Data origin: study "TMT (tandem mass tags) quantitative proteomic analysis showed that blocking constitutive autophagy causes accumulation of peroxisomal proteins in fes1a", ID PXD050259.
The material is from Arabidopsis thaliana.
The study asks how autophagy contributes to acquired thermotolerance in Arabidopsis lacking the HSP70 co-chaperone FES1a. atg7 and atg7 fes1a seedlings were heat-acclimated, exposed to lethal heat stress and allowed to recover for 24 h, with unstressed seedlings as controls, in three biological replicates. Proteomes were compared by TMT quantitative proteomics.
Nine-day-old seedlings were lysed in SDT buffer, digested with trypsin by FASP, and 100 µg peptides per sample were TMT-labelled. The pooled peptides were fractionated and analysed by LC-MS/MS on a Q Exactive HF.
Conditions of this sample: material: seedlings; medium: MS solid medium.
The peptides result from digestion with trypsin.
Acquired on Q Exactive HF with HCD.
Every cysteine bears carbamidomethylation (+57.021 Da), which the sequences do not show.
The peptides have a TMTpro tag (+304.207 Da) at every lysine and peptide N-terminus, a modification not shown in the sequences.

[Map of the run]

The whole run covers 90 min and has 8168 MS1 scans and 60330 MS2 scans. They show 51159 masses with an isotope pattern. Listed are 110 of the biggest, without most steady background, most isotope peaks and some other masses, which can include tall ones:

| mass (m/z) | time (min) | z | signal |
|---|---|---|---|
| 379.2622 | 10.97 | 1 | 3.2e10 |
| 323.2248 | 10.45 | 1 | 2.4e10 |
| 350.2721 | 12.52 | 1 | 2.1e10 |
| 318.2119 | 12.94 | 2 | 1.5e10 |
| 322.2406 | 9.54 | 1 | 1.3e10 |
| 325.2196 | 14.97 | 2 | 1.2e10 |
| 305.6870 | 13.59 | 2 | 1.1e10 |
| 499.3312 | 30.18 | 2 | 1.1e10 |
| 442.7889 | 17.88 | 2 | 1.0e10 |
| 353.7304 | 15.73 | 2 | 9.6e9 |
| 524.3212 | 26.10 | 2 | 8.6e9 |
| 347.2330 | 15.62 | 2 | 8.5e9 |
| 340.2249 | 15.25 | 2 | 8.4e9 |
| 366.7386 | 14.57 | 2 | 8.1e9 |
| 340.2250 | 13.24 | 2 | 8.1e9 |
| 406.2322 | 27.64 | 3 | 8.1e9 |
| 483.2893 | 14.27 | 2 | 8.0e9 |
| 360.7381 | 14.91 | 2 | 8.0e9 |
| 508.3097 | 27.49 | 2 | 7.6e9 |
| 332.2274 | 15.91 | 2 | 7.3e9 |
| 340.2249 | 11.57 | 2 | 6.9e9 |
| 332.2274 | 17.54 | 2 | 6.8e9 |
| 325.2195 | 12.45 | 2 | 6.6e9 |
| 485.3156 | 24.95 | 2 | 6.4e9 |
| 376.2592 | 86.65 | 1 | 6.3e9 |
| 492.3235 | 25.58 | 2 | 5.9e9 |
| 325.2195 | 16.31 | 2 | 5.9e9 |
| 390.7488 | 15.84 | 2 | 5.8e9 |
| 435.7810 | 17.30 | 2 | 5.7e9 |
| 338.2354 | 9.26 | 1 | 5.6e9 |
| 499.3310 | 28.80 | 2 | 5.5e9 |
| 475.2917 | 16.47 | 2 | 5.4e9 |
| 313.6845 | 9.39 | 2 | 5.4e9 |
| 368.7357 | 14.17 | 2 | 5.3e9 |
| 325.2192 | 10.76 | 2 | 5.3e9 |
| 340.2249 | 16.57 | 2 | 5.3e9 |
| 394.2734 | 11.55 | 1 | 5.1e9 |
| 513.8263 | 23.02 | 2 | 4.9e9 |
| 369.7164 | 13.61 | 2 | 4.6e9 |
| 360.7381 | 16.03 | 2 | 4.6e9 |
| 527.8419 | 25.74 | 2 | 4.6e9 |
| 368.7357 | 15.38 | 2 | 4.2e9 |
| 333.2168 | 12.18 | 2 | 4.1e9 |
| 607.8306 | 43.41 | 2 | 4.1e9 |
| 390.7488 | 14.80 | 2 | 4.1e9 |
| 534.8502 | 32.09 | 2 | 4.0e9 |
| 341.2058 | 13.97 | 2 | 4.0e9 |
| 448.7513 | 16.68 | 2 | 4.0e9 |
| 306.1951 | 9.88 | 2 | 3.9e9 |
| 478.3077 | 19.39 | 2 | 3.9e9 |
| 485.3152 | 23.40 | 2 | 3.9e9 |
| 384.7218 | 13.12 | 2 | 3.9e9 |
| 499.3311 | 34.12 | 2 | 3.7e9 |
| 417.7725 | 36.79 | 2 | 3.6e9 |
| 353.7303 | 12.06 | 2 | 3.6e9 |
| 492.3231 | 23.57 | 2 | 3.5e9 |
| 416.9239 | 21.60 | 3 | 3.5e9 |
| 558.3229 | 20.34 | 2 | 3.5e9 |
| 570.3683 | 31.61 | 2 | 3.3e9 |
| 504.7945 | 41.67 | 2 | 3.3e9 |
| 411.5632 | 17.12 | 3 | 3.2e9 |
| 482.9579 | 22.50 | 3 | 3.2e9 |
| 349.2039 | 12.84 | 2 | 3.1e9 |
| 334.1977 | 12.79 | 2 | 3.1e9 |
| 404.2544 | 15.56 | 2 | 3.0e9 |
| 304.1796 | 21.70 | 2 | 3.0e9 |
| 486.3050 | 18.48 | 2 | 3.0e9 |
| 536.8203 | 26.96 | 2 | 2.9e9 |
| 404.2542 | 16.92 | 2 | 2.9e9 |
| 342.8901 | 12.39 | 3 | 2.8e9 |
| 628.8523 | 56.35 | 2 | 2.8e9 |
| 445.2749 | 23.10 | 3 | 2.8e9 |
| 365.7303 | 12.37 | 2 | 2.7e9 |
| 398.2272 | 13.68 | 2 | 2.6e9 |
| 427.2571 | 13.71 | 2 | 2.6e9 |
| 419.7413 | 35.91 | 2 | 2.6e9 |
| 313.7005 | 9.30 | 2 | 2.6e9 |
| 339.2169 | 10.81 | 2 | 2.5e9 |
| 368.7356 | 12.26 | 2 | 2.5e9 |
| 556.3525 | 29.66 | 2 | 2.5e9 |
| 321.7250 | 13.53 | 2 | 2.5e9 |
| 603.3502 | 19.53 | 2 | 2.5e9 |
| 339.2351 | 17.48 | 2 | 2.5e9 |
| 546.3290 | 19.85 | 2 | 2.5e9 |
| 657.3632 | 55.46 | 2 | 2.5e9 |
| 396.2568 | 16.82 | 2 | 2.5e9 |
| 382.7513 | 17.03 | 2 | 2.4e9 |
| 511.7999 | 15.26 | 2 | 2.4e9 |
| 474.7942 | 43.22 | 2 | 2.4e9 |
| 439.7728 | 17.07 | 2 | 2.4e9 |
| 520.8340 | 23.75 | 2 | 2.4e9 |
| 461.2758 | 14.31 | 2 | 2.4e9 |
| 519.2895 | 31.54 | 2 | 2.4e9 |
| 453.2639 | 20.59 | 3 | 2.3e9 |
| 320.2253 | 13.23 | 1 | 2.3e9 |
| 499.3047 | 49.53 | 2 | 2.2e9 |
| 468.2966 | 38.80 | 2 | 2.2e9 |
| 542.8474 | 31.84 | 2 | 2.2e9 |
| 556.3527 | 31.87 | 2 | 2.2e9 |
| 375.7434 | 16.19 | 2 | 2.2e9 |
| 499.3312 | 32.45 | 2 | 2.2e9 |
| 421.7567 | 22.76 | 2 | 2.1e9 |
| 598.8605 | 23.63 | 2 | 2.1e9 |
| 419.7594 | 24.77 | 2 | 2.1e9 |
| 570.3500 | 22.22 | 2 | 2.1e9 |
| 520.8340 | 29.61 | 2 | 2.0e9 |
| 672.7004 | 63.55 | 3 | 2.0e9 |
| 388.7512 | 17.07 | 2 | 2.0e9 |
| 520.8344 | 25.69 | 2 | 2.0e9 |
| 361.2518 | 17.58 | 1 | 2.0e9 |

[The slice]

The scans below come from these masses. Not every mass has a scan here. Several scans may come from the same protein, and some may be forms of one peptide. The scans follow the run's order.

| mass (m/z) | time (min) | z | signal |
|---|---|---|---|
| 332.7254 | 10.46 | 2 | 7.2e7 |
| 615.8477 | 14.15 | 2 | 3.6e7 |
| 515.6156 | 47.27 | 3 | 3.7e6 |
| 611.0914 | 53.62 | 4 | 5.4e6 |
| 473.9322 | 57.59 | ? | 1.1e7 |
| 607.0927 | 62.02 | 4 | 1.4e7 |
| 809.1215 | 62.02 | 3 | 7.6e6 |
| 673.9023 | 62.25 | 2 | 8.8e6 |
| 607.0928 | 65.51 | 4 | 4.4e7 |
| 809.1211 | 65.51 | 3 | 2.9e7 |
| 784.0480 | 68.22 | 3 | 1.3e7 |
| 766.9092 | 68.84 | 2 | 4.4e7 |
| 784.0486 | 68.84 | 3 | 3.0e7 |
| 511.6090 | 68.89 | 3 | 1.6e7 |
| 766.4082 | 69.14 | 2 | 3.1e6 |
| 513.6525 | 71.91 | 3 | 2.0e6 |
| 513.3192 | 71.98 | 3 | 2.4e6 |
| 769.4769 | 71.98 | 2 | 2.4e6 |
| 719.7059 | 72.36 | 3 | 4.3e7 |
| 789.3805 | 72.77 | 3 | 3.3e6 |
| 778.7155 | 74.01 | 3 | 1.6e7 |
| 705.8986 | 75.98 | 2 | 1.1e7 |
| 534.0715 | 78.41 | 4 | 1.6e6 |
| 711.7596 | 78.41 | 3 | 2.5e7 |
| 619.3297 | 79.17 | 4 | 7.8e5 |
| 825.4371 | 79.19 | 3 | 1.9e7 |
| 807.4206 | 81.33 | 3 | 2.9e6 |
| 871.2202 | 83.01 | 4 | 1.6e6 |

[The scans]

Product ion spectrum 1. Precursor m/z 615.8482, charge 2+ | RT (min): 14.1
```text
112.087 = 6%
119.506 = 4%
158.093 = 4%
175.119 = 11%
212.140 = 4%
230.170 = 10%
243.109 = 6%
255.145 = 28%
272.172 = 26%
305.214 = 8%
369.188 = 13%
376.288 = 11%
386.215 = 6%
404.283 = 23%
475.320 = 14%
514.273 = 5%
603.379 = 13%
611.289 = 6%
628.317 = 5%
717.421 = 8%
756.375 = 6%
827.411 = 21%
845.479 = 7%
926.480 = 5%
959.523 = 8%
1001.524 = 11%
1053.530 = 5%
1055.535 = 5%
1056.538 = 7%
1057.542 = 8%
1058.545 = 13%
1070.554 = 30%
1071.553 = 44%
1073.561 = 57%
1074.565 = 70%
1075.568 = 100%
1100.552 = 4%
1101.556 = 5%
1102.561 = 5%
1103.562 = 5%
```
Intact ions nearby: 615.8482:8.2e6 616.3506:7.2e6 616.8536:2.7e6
Peptide: VAQNQNPR, probability 99%
Peak assignments:
- 112.087: immonium R-NH3
- 158.093: y1-NH3
- 175.119: y1
- 255.145: y2-NH3
- 272.172: y2
- 305.214: whole tag
- 369.188: y3-NH3
- 376.288: a1
- 386.215: y3
- 404.283: b1
- 475.320: b2
- 514.273: y4
- 603.379: b3
- 611.289: y5-NH3
- 628.317: y5
- 717.421: b4
- 756.375: y6
- 827.411: y7
- 845.479: b5
- 959.523: b6

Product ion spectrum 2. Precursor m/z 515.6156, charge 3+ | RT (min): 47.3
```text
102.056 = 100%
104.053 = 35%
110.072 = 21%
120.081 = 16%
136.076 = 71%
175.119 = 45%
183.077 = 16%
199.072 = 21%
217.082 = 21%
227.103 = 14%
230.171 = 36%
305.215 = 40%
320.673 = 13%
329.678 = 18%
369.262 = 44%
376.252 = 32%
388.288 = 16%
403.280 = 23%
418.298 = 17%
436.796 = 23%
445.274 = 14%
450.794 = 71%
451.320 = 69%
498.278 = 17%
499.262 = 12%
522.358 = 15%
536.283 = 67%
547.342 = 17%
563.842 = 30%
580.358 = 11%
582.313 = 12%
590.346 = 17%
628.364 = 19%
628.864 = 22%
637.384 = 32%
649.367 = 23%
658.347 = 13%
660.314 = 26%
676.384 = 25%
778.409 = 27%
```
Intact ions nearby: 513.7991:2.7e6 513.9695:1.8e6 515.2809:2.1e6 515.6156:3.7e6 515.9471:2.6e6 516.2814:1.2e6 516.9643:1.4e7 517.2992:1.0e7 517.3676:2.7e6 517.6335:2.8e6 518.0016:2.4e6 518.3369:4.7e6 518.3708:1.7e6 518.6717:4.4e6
Peptide: LDGMELAQHAR, probability 50%
Peak assignments:
- 102.056: immonium E
- 104.053: immonium M
- 110.072: immonium H
- 175.119: y1
- 305.215: whole tag
- 418.298: b1
- 582.313: y5
- 590.346: b3

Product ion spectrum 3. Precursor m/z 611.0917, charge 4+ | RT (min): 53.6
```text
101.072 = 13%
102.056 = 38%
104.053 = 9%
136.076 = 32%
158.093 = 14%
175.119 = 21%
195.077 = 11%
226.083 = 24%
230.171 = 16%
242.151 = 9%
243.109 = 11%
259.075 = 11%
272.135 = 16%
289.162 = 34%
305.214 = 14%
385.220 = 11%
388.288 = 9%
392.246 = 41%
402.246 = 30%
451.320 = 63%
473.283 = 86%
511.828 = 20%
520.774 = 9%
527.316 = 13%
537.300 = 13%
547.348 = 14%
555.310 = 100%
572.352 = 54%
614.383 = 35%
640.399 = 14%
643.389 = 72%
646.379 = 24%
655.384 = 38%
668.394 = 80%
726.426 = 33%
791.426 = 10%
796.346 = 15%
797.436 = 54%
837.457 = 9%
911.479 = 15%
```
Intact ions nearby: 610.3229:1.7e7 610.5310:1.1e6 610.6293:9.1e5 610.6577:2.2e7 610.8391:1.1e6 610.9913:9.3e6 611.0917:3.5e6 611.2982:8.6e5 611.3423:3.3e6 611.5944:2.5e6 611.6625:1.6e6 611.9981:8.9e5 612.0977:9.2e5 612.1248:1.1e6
Peptide: KGVEAESIEEM[+15.9949]YK, probability 90%
Peak assignments:
- 102.056: immonium E
- 104.053: immonium M
- 136.076: immonium Y
- 305.214: whole tag
- 451.320: y1
- 511.828: b4 2+
- 547.348: b5 2+
- 614.383: y2
- 646.379: b7-H2O 2+
- 655.384: b7 2+
Probably co-isolated: SYLENQM[+15.9949]AVALGGR (3+, m/z 610.32): y1 175.119, y3 289.162, y4 402.246, y5 473.283, b2 555.310, y6 572.352, y7 643.389, b3 668.394, b4 797.436, b5 911.479

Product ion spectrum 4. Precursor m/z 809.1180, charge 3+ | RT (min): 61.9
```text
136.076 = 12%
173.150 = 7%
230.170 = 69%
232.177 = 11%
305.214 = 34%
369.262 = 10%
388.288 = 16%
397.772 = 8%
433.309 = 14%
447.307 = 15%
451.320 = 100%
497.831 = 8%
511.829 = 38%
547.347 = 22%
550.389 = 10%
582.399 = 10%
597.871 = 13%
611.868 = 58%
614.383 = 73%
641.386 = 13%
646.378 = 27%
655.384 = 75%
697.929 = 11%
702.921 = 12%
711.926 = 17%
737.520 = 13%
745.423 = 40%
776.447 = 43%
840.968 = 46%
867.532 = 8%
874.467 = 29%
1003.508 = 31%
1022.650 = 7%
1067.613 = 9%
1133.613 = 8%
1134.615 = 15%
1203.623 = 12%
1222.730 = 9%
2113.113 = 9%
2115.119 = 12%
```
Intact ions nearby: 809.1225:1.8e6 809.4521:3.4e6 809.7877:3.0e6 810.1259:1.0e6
Against scan 3, the neutral mass is about 16.01 Da lighter. The peaks in common include scan 3's b4 2+, b5 2+, b7 2+, y1 and y2.
Peptide: KGVEAESIEEMYK, probability 99%
Peak assignments:
- 136.076: immonium Y
- 305.214: whole tag
- 369.262: b1 2+
- 397.772: b2 2+
- 433.309: y1-H2O
- 447.307: b3 2+
- 451.320: y1
- 511.829: b4 2+
- 547.347: b5 2+
- 611.868: b6 2+
- 614.383: y2
- 646.378: b7-H2O 2+
- 655.384: b7 2+
- 702.921: b8-H2O 2+
- 711.926: b8 2+
- 737.520: b1
- 745.423: y3
- 776.447: b9 2+
- 840.968: b10 2+
- 874.467: y4
- 1003.508: y5
- 1022.650: b4
- 1203.623: y7
- 1222.730: b6

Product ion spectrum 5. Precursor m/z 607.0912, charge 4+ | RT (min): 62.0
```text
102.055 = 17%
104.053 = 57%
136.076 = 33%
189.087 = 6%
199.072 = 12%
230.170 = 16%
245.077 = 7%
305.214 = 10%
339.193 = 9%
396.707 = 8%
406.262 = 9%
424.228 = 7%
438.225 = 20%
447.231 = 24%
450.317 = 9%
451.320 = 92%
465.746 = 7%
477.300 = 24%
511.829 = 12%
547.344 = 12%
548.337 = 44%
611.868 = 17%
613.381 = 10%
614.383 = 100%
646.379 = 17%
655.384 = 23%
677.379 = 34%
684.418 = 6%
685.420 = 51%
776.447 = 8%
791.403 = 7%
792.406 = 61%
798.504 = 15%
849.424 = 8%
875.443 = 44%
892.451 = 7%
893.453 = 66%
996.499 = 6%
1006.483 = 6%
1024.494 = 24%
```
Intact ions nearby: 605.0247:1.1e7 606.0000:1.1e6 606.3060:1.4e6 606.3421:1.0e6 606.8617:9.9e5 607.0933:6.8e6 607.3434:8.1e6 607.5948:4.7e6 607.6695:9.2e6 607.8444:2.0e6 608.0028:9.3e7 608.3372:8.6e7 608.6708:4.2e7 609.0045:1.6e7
Same neutral mass as scan 4, in a different charge state and at about the same time. Recurring here: that scan's b4 2+, b5 2+, b6 2+, b7 2+, b9 2+, y1 and y2.
Peptide: KGVEAESIEEMYK, probability 99%
Peak assignments:
- 102.055: immonium E
- 104.053: immonium M
- 136.076: immonium Y
- 305.214: whole tag
- 451.320: y1
- 511.829: b4 2+
- 547.344: b5 2+
- 611.868: b6 2+
- 614.383: y2
- 646.379: b7-H2O 2+
- 655.384: b7 2+
- 776.447: b9 2+
Probably co-isolated: TAAEDTMLAYK (3+, m/z 608.00): b2 477.300, b3 548.337, b4 677.379, y3 685.420, b5 792.406, y4 798.504, b6 893.453, b7 1024.494

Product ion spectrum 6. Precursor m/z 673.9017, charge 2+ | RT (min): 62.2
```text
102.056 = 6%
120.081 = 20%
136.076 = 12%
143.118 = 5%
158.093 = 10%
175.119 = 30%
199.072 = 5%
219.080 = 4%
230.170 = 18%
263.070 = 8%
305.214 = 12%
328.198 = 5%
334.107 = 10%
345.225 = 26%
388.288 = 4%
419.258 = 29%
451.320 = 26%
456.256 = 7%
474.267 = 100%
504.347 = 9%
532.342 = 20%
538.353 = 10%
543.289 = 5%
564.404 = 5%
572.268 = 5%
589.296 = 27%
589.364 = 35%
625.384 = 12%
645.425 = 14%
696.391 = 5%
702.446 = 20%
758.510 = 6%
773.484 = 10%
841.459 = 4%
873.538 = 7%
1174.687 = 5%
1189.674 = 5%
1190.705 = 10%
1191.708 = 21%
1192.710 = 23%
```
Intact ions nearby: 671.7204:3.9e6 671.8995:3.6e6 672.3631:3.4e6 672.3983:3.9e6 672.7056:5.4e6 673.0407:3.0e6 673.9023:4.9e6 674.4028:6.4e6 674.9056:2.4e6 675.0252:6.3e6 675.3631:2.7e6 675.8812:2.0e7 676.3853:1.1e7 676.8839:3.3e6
Peptide: NILLN[+0.9840]EGIR, probability 99%
Peak assignments:
- 102.056: immonium E
- 158.093: y1-NH3
- 175.119: y1
- 305.214: whole tag
- 328.198: y3-NH3
- 345.225: y3
- 419.258: b1
- 456.256: y4-H2O
- 474.267: y4
- 504.347: a2
- 532.342: b2
- 572.268: y5-NH3
- 589.296: y5
- 645.425: b3
- 758.510: b4
- 873.538: b5

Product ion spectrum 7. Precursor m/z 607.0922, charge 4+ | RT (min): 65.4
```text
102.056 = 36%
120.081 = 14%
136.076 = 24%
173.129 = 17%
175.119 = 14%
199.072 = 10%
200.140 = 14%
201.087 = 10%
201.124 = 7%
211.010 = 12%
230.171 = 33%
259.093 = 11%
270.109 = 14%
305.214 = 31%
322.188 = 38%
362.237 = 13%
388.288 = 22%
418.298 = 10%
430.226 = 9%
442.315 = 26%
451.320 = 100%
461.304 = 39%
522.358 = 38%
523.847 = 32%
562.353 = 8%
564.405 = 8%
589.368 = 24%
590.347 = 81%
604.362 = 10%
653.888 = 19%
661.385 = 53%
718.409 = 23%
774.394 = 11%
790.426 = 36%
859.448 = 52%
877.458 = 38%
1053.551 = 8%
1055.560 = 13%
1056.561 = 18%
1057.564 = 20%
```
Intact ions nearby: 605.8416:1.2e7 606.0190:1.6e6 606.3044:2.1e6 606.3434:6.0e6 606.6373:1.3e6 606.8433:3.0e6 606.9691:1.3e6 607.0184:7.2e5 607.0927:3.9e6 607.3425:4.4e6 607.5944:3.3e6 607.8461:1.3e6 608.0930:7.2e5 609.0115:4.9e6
Peptide: GVEAESIEEMYKK, probability 99%
Peak assignments:
- 102.056: immonium E
- 136.076: immonium Y
- 173.129: SI-CO internal
- 201.087: EA internal
- 201.124: SI internal
- 259.093: EE internal
- 305.214: whole tag
- 362.237: b1
- 442.315: y2 2+
- 451.320: y1
- 461.304: b2
- 523.847: y3 2+
- 562.353: a3
- 589.368: y4 2+
- 590.347: b3
- 653.888: y5 2+
- 661.385: b4
- 718.409: y6 2+
- 790.426: b5
- 859.448: b6-H2O
- 877.458: b6

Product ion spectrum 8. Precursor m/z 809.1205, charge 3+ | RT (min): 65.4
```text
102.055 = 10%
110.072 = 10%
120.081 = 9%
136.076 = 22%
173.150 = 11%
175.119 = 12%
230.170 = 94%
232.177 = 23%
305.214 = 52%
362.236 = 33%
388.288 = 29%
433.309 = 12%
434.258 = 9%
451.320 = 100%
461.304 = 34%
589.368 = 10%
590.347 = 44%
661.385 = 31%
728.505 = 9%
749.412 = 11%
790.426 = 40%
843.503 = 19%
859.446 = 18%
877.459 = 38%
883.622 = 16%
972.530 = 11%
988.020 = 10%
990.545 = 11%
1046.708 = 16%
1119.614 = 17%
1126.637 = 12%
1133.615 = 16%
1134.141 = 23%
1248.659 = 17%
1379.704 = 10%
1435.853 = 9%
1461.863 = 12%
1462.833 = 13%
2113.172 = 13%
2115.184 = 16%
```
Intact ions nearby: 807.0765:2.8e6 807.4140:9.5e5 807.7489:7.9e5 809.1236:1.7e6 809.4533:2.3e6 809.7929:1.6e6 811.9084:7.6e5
The same neutral mass as scan 7, at another charge and at about the same time. Recurring here: scan 7's b1, b2, b3, b4, b5, b6, y1 and y4 2+.
Peptide: GVEAESIEEMYKK, probability 99%
Peak assignments:
- 102.055: immonium E
- 136.076: immonium Y
- 305.214: whole tag
- 362.236: b1
- 433.309: a2
- 451.320: y1
- 461.304: b2
- 589.368: y4 2+
- 590.347: b3
- 661.385: b4
- 790.426: b5
- 859.446: b6-H2O
- 877.459: b6
- 883.622: y2
- 972.530: b7-H2O
- 988.020: b12 2+
- 990.545: b7

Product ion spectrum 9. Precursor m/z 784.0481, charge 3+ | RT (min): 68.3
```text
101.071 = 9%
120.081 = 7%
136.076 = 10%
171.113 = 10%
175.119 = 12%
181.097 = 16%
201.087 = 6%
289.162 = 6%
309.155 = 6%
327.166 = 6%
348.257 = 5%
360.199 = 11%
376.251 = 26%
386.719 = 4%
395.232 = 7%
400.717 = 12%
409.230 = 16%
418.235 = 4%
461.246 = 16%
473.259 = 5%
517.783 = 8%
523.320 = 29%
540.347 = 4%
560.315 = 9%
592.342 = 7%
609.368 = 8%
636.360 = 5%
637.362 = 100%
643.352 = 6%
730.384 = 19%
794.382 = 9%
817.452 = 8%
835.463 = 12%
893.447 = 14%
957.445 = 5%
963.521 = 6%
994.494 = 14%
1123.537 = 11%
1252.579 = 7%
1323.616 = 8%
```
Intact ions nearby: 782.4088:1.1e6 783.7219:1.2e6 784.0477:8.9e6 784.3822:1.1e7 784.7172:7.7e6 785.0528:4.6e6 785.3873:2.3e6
Peptide: AFNPTQAEETYSM[+15.9949]VTANR, probability 99%
Peak assignments:
- 101.071: immonium Q
- 120.081: immonium F
- 136.076: immonium Y
- 175.119: y1
- 201.087: AE internal
- 289.162: y2
- 309.155: PTQ-H2O internal
- 327.166: PTQ internal
- 348.257: a1
- 360.199: y3
- 376.251: b1
- 461.246: y4
- 523.320: b2
- 560.315: y5
- 609.368: a3
- 637.362: b3
- 643.352: y6-CH4SO
- 730.384: y7-CH4SO
- 794.382: y7
- 817.452: b5-H2O
- 835.463: b5
- 893.447: y8-CH4SO
- 957.445: y8
- 963.521: b6
- 994.494: y9-CH4SO
- 1123.537: y10-CH4SO
- 1252.579: y11-CH4SO
- 1323.616: y12-CH4SO

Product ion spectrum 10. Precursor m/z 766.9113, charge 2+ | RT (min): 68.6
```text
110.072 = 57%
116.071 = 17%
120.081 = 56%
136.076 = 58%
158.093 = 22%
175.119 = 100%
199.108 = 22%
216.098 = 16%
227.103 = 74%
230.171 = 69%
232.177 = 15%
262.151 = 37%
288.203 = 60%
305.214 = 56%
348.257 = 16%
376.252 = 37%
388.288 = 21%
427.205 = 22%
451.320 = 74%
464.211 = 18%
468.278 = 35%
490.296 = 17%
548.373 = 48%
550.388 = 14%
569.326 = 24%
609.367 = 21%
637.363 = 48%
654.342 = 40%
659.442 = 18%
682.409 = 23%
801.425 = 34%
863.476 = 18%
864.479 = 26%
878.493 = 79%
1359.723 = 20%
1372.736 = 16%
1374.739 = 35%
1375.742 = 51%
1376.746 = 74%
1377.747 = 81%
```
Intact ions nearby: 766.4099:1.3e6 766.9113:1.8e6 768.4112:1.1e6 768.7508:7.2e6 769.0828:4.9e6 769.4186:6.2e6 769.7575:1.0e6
Peptide: AYDFVSQEIR at M+1, probability 99%
Peak assignments:
- 120.081: immonium F
- 136.076: immonium Y
- 158.093: y1-NH3
- 175.119: y1
- 288.203: y2
- 305.214: whole tag
- 348.257: a1
- 376.252: b1
- 654.342: b3

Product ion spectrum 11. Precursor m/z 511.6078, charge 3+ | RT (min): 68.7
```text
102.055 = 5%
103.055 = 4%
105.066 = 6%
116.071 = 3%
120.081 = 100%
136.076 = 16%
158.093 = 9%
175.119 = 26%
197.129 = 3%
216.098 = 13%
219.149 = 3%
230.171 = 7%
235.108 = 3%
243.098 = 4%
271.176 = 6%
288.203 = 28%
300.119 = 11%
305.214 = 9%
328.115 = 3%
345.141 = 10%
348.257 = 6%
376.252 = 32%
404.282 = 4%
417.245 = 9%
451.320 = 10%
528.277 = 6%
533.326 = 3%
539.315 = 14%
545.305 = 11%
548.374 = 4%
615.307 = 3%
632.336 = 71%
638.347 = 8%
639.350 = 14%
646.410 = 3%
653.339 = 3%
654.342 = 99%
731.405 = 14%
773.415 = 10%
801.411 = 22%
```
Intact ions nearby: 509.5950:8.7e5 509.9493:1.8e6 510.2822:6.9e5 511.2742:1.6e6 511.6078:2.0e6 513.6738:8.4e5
Peptide: AYDFVSQEIR at M+1, probability 99%
Peak assignments:
- 102.055: immonium E
- 120.081: immonium F
- 136.076: immonium Y
- 158.093: y1-NH3
- 175.119: y1
- 216.098: SQ internal
- 271.176: y2-NH3
- 288.203: y2
- 305.214: whole tag
- 345.141: SQE internal
- 348.257: a1
- 376.252: b1
- 417.245: y3
- 528.277: y4-NH3
- 539.315: b2
- 545.305: y4
- 615.307: y5-NH3
- 632.336: y5
- 654.342: b3
- 731.405: y6
- 773.415: a4
- 801.411: b4

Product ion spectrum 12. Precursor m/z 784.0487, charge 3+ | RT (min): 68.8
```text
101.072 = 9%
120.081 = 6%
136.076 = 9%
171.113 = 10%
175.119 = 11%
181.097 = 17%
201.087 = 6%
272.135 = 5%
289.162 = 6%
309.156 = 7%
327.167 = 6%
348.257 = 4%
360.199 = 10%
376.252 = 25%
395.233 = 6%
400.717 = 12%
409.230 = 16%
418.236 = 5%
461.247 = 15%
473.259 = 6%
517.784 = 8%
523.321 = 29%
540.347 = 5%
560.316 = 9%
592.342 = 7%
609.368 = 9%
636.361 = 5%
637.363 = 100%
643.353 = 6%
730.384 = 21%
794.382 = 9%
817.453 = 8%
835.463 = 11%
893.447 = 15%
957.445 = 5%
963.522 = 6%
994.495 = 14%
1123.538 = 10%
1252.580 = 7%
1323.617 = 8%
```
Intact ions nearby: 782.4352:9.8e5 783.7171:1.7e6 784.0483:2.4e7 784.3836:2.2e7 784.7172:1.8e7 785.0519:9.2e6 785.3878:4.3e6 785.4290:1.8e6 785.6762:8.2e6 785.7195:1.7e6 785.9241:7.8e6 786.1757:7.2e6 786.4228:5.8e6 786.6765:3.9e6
The same precursor as scan 9. Recurring here: that scan's b6, y1, y2, y3, y4, y5, y7 and y8.
Peptide: AFNPTQAEETYSM[+15.9949]VTANR, probability 99%
Peak assignments:
- 101.072: immonium Q
- 120.081: immonium F
- 136.076: immonium Y
- 175.119: y1
- 201.087: AE internal
- 272.135: y2-NH3
- 289.162: y2
- 309.156: PTQ-H2O internal
- 327.167: PTQ internal
- 348.257: a1
- 360.199: y3
- 376.252: b1
- 461.247: y4
- 523.321: b2
- 560.316: y5
- 609.368: a3
- 637.363: b3
- 643.353: y6-CH4SO
- 730.384: y7-CH4SO
- 794.382: y7
- 817.453: b5-H2O
- 835.463: b5
- 893.447: y8-CH4SO
- 957.445: y8
- 963.522: b6
- 994.495: y9-CH4SO
- 1123.538: y10-CH4SO
- 1252.580: y11-CH4SO
- 1323.617: y12-CH4SO

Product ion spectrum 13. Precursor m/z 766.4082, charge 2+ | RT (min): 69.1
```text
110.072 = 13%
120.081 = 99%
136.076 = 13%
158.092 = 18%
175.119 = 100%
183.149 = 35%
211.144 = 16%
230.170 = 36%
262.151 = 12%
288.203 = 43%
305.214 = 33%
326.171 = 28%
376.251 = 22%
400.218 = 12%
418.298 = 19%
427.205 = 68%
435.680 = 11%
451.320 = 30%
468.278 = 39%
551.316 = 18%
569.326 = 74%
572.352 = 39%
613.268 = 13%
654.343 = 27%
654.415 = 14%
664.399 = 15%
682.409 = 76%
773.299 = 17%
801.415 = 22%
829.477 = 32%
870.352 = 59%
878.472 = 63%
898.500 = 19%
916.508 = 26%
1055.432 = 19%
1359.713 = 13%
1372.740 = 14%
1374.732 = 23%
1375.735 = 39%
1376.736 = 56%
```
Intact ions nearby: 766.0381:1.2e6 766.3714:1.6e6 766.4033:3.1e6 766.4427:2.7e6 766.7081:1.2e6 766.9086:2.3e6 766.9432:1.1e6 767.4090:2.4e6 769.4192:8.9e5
Peptide: AYDFVSQEIR, probability 99%
Peak assignments:
- 120.081: immonium F
- 136.076: immonium Y
- 158.092: y1-NH3
- 175.119: y1
- 288.203: y2
- 305.214: whole tag
- 376.251: b1
- 400.218: y3-NH3
- 654.343: b3
- 801.415: b4
- 878.472: y7

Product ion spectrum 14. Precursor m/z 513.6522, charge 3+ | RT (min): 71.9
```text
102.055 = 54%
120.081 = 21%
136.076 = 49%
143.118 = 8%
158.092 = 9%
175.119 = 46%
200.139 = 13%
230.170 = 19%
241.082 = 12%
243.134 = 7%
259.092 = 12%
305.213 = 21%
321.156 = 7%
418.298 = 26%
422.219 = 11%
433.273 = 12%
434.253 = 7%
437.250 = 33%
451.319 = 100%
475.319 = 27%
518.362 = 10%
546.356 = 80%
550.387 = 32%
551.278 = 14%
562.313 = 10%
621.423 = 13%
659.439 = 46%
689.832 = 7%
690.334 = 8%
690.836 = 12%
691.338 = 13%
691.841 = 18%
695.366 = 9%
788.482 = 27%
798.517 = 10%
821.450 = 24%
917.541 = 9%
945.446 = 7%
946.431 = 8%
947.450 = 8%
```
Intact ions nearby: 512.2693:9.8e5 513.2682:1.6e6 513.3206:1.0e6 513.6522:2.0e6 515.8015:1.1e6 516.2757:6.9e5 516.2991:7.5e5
Peptide: IGALEEAVK at M+1, probability 95%
Peak assignments:
- 102.055: immonium E
- 241.082: EE-H2O internal
- 243.134: LE internal
- 259.092: EE internal
- 305.213: whole tag
- 418.298: b1
- 451.319: y1
- 475.319: b2
- 518.362: a3
- 546.356: b3
- 550.387: y2
- 621.423: y3
- 659.439: b4
- 788.482: b5

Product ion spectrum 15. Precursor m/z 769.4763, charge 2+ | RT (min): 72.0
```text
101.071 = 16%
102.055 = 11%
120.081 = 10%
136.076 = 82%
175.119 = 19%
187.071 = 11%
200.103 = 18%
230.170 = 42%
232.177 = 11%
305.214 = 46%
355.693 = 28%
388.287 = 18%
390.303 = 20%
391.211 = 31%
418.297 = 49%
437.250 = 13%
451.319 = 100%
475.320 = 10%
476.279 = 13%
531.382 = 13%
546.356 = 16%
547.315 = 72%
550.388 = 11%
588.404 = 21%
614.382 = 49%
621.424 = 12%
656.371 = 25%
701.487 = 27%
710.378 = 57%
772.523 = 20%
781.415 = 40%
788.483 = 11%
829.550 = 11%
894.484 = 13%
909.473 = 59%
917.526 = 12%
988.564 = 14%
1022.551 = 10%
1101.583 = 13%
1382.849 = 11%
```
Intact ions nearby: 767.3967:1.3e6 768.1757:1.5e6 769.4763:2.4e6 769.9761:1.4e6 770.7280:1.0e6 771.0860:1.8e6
Peptide: IGALEEAVK, probability 95%; LQLEEAVK, probability 5%
More than one peptide fits the precursor and some of the fragments.
Peak assignments for the leading candidate:
- 102.055: immonium E
- 305.214: whole tag
- 390.303: a1
- 418.297: b1
- 451.319: y1
- 475.320: b2
- 546.356: b3
- 550.388: y2
- 621.424: y3
- 788.483: b5
- 917.526: b6
- 988.564: b7
Probably co-isolated: GNAYAQIAIGTDDVYK (3+, m/z 769.75): b2 476.279, b3 547.315, y2 614.382, b4 710.378, b5 781.415, b6 909.473, b7 1022.551

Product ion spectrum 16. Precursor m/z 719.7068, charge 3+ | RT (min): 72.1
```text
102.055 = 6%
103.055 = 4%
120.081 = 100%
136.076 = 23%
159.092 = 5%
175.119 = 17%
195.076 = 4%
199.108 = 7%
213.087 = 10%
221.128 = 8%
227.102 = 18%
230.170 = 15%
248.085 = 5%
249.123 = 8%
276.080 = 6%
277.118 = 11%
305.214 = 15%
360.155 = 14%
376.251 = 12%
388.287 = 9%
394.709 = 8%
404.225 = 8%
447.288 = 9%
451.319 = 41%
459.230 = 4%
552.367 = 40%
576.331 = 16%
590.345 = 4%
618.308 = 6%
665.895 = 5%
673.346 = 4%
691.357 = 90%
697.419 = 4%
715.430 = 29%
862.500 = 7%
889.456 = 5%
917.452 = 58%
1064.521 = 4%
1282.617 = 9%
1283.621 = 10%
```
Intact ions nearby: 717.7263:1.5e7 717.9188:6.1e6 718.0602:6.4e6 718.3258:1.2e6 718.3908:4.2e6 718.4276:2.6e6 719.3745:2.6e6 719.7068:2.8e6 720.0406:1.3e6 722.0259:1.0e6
Peptide: AAEDPEFETFYTK at M+1, probability 99%
Peak assignments:
- 102.055: immonium E
- 120.081: immonium F
- 136.076: immonium Y
- 199.108: PE-CO internal
- 213.087: DP internal
- 221.128: TF-CO internal
- 227.102: PE internal
- 249.123: TF internal
- 277.118: EF internal
- 305.214: whole tag
- 376.251: b1
- 447.288: b2
- 451.319: y1
- 552.367: y2
- 576.331: b3
- 673.346: b4-H2O
- 691.357: b4
- 697.419: y3-H2O
- 715.430: y3
- 862.500: y4
- 889.456: a6
- 917.452: b6
- 1064.521: b7

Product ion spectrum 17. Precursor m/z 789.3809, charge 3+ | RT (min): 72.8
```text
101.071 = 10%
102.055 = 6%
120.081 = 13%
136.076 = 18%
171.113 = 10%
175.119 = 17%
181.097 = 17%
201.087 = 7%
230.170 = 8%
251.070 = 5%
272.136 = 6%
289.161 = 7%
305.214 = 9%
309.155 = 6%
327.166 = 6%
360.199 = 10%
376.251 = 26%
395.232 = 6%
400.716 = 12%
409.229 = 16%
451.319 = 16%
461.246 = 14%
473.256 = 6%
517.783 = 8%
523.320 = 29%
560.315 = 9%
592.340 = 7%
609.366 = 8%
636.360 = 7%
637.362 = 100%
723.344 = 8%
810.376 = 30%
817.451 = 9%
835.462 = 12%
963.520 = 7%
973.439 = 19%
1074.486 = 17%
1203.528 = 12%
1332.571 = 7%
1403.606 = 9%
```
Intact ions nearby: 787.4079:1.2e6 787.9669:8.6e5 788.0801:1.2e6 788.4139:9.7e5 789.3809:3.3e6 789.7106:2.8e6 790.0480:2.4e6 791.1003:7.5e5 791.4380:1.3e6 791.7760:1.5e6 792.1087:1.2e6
Relative to scan 12, the neutral mass is about 16.00 Da heavier. The peaks in common include scan 12's b3, b5, b6, y1, y2, y3, y4 and y5. Moved by the same mass: scan 12's y7 to 810.376, y8 to 973.439.
Peptide: AFNPTQAEETYSM[+31.9898]VTANR, probability 90%
Peak assignments:
- 101.071: immonium Q
- 102.055: immonium E
- 120.081: immonium F
- 136.076: immonium Y
- 175.119: y1
- 201.087: AE internal
- 251.070: SM[+31.9898] internal
- 272.136: y2-NH3
- 289.161: y2
- 305.214: whole tag
- 309.155: PTQ-H2O internal
- 327.166: PTQ internal
- 360.199: y3
- 376.251: b1
- 461.246: y4
- 523.320: b2
- 560.315: y5
- 609.366: a3
- 637.362: b3
- 723.344: y6
- 810.376: y7
- 817.451: b5-H2O
- 835.462: b5
- 963.520: b6
- 973.439: y8
- 1074.486: y9
- 1203.528: y10
- 1332.571: y11
- 1403.606: y12

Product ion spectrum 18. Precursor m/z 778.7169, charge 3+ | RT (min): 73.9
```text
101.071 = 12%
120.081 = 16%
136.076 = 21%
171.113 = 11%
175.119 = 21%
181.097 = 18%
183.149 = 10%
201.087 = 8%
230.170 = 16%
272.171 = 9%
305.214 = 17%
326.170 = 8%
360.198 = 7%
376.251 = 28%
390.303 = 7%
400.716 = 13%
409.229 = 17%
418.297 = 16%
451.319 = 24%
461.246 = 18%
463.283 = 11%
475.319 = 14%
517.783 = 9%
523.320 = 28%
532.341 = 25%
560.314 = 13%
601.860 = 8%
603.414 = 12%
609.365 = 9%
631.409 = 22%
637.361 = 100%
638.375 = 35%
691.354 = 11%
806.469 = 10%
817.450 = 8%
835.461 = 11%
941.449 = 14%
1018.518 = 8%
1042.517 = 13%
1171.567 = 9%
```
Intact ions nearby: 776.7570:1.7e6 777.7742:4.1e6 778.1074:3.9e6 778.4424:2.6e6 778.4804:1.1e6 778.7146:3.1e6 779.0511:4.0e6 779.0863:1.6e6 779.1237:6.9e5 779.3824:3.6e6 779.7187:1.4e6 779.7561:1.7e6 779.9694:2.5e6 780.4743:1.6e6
Compared with scan 9, this peptide measures about 15.99 Da lighter. The peaks in common include scan 9's b1, b2, b3, b5, y1, y3, y4 and y5. Shifted by that mass: scan 9's y8 to 941.449.
Peptide: AFNPTQAEETYSMVTANR, probability 99%
Peak assignments:
- 101.071: immonium Q
- 120.081: immonium F
- 136.076: immonium Y
- 175.119: y1
- 201.087: AE internal
- 305.214: whole tag
- 360.198: y3
- 376.251: b1
- 461.246: y4
- 523.320: b2
- 560.314: y5
- 609.365: a3
- 637.361: b3
- 691.354: y6
- 817.450: b5-H2O
- 835.461: b5
- 941.449: y8

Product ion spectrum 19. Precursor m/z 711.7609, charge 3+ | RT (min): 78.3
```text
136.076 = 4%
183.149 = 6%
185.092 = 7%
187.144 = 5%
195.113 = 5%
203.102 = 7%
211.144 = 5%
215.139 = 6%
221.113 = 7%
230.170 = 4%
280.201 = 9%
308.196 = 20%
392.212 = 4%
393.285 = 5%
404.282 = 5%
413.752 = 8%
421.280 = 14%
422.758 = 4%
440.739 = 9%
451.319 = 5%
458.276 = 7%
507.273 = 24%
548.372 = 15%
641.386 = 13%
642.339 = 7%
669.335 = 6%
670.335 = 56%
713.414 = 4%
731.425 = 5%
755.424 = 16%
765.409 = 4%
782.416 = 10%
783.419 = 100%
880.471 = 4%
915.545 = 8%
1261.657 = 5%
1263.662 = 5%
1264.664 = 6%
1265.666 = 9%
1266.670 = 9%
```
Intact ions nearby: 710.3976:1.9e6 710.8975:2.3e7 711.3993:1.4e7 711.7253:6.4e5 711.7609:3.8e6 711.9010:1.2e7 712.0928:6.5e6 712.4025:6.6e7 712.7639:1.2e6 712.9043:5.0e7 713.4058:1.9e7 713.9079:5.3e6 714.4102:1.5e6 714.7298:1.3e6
Peptide: VEPTLALVESELPK, probability 90%
Peak assignments:
- 404.282: b1
- 451.319: y1
- 548.372: y2
- 713.414: b4-H2O
- 731.425: b4
- 915.545: b6

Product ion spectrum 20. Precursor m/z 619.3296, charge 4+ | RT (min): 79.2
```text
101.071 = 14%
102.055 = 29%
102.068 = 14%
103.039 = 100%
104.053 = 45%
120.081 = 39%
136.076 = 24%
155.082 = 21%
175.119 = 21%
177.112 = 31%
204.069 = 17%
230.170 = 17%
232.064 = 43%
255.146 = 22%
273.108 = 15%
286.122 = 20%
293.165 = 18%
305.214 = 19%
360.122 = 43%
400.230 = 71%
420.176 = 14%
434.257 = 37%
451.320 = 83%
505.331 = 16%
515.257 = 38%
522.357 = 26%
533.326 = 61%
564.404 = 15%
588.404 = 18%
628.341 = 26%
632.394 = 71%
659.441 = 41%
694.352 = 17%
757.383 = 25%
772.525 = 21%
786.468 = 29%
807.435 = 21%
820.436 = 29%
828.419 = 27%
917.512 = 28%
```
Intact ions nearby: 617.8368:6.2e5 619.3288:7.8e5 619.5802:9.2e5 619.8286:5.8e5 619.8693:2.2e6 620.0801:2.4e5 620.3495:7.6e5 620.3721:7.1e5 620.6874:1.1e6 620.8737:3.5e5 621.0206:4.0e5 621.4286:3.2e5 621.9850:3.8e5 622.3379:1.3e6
Peptide: EVVPGMIVTGMEVAEIDGAPR, probability 99%
Peak assignments:
- 102.055: immonium E
- 104.053: immonium M
- 155.082: PG internal
- 175.119: y1
- 255.146: y2-NH3
- 286.122: PGM internal
- 305.214: whole tag
- 400.230: y4
- 434.257: b1
- 505.331: a2
- 515.257: y5
- 533.326: b2
- 628.341: y6
- 632.394: b3
- 757.383: y7
- 786.468: b5
- 828.419: y8
- 917.512: b6

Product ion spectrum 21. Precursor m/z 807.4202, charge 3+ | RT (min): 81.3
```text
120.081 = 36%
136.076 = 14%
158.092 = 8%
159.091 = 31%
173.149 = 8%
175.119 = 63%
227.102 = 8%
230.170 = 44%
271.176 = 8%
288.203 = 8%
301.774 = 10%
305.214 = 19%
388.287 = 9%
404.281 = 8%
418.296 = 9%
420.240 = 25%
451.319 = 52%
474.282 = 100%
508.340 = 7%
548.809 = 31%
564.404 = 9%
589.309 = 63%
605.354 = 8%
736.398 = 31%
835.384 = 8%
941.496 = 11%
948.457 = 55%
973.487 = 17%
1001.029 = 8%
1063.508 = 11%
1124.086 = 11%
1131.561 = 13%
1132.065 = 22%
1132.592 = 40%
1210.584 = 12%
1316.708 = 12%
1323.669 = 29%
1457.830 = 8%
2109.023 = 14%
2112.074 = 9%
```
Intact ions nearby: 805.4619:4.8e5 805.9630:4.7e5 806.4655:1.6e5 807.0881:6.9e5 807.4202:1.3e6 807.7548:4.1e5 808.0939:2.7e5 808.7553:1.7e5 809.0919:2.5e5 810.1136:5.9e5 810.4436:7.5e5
Peptide: DEKDLFDIMDDWLR at M+1, probability 99%
Peak assignments:
- 120.081: immonium F
- 158.092: y1-NH3
- 159.091: immonium W
- 175.119: y1
- 271.176: y2-NH3
- 288.203: y2
- 305.214: whole tag
- 420.240: b1
- 474.282: y3
- 548.809: b4 2+
- 589.309: y4
- 605.354: b5 2+
- 736.398: b7 2+
- 948.457: y7
- 973.487: b11 2+

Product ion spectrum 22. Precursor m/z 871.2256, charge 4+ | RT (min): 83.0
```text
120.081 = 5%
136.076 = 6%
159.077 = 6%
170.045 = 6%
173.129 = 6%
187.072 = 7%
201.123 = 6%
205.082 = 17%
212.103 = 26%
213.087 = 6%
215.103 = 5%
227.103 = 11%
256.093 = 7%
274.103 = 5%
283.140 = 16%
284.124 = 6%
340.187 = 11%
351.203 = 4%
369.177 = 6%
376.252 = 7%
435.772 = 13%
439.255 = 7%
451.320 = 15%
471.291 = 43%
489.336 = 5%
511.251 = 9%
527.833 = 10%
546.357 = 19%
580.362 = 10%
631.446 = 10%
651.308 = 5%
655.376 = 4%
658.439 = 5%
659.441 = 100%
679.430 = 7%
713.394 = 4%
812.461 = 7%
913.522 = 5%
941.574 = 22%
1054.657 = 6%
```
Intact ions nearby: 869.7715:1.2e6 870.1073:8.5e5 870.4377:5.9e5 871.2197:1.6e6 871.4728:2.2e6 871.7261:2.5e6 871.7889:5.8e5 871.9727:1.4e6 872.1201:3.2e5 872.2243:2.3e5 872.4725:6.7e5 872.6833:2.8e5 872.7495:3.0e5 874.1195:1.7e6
Peptide: ALGLPNAIDGTLVGNLSPELVLAAADSAETVDA, probability 60%
Peak assignments:
- 187.072: y2-H2O
- 205.082: y2
- 256.093: DGT-H2O internal
- 274.103: DGT internal
- 283.140: PNA internal
- 340.187: PEL internal
- 376.252: b1
- 439.255: PELV internal
- 489.336: b2
- 511.251: PNAID internal
- 546.357: b3
- 631.446: a4
- 659.441: b4
- 941.574: b7
- 1054.657: b8

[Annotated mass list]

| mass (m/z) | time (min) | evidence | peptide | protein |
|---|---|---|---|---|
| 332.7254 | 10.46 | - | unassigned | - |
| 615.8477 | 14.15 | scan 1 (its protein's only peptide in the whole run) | VAQNQNPR | AT4g05150/C17L7_70 (Q940N7) (rests on one peptide) |
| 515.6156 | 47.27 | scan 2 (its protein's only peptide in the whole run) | LDGMELAQHAR (only a guess) | hypothetical protein (A0A7G2ERH4), if the peptide is right (rests on one peptide) |
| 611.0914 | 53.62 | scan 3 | KGVEAESIEEM[+15.9949]YK | RPL5B |
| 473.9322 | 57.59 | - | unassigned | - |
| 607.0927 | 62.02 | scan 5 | KGVEAESIEEMYK | RPL5B |
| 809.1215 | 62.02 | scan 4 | KGVEAESIEEMYK | RPL5B |
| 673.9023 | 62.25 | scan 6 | NILLN[+0.9840]EGIR | psbD |
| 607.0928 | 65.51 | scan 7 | GVEAESIEEMYKK | RPL5B |
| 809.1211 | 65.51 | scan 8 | GVEAESIEEMYKK | RPL5B |
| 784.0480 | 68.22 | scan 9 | AFNPTQAEETYSM[+15.9949]VTANR | psbD |
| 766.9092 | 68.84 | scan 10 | AYDFVSQEIR at M+1 | psbD |
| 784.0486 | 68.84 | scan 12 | AFNPTQAEETYSM[+15.9949]VTANR | psbD |
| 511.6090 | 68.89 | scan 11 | AYDFVSQEIR at M+1 | psbD |
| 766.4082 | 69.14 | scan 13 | AYDFVSQEIR | psbD |
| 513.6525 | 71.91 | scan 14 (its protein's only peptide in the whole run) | IGALEEAVK at M+1 | SPla/RYanodine receptor (SPRY) domain-containing protein (Q94BS7) (rests on one peptide) |
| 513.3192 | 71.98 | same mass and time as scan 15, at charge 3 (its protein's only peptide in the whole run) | IGALEEAVK | SPla/RYanodine receptor (SPRY) domain-containing protein (Q94BS7) (rests on one peptide) |
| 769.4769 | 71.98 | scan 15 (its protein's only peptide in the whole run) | IGALEEAVK | SPla/RYanodine receptor (SPRY) domain-containing protein (Q94BS7) (rests on one peptide) |
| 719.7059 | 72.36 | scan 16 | AAEDPEFETFYTK at M+1 | psbD |
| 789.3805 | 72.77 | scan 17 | AFNPTQAEETYSM[+31.9898]VTANR | psbD |
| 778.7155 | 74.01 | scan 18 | AFNPTQAEETYSMVTANR | psbD |
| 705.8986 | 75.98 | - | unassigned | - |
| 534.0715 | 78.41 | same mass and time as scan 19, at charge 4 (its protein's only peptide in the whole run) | VEPTLALVESELPK | T19K24.17 (rests on one peptide) |
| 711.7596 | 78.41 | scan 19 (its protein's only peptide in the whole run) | VEPTLALVESELPK | T19K24.17 (rests on one peptide) |
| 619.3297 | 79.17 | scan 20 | EVVPGMIVTGMEVAEIDGAPR | THI1 |
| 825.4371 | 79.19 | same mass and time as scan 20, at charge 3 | EVVPGMIVTGMEVAEIDGAPR | THI1 |
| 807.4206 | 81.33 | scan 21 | DEKDLFDIMDDWLR at M+1 | psbD |
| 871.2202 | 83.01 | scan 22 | ALGLPNAIDGTLVGNLSPELVLAAADSAETVDA (uncertain) | THI1, if the peptide is right |

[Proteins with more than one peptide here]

- Scans 3, 4, 5, 7 and 8: 2 peptides of Large ribosomal subunit protein uL18y (RPL5B, P49227). These scans cover residues 228-241 of its 301 residues.
- Scans 6, 9, 10, 11, 12, 13, 16, 17, 18 and 21: 5 peptides of Photosystem II D2 protein (psbD, P56761). These scans cover residues 11-24, 235-252 and 296-327 of its 353 residues.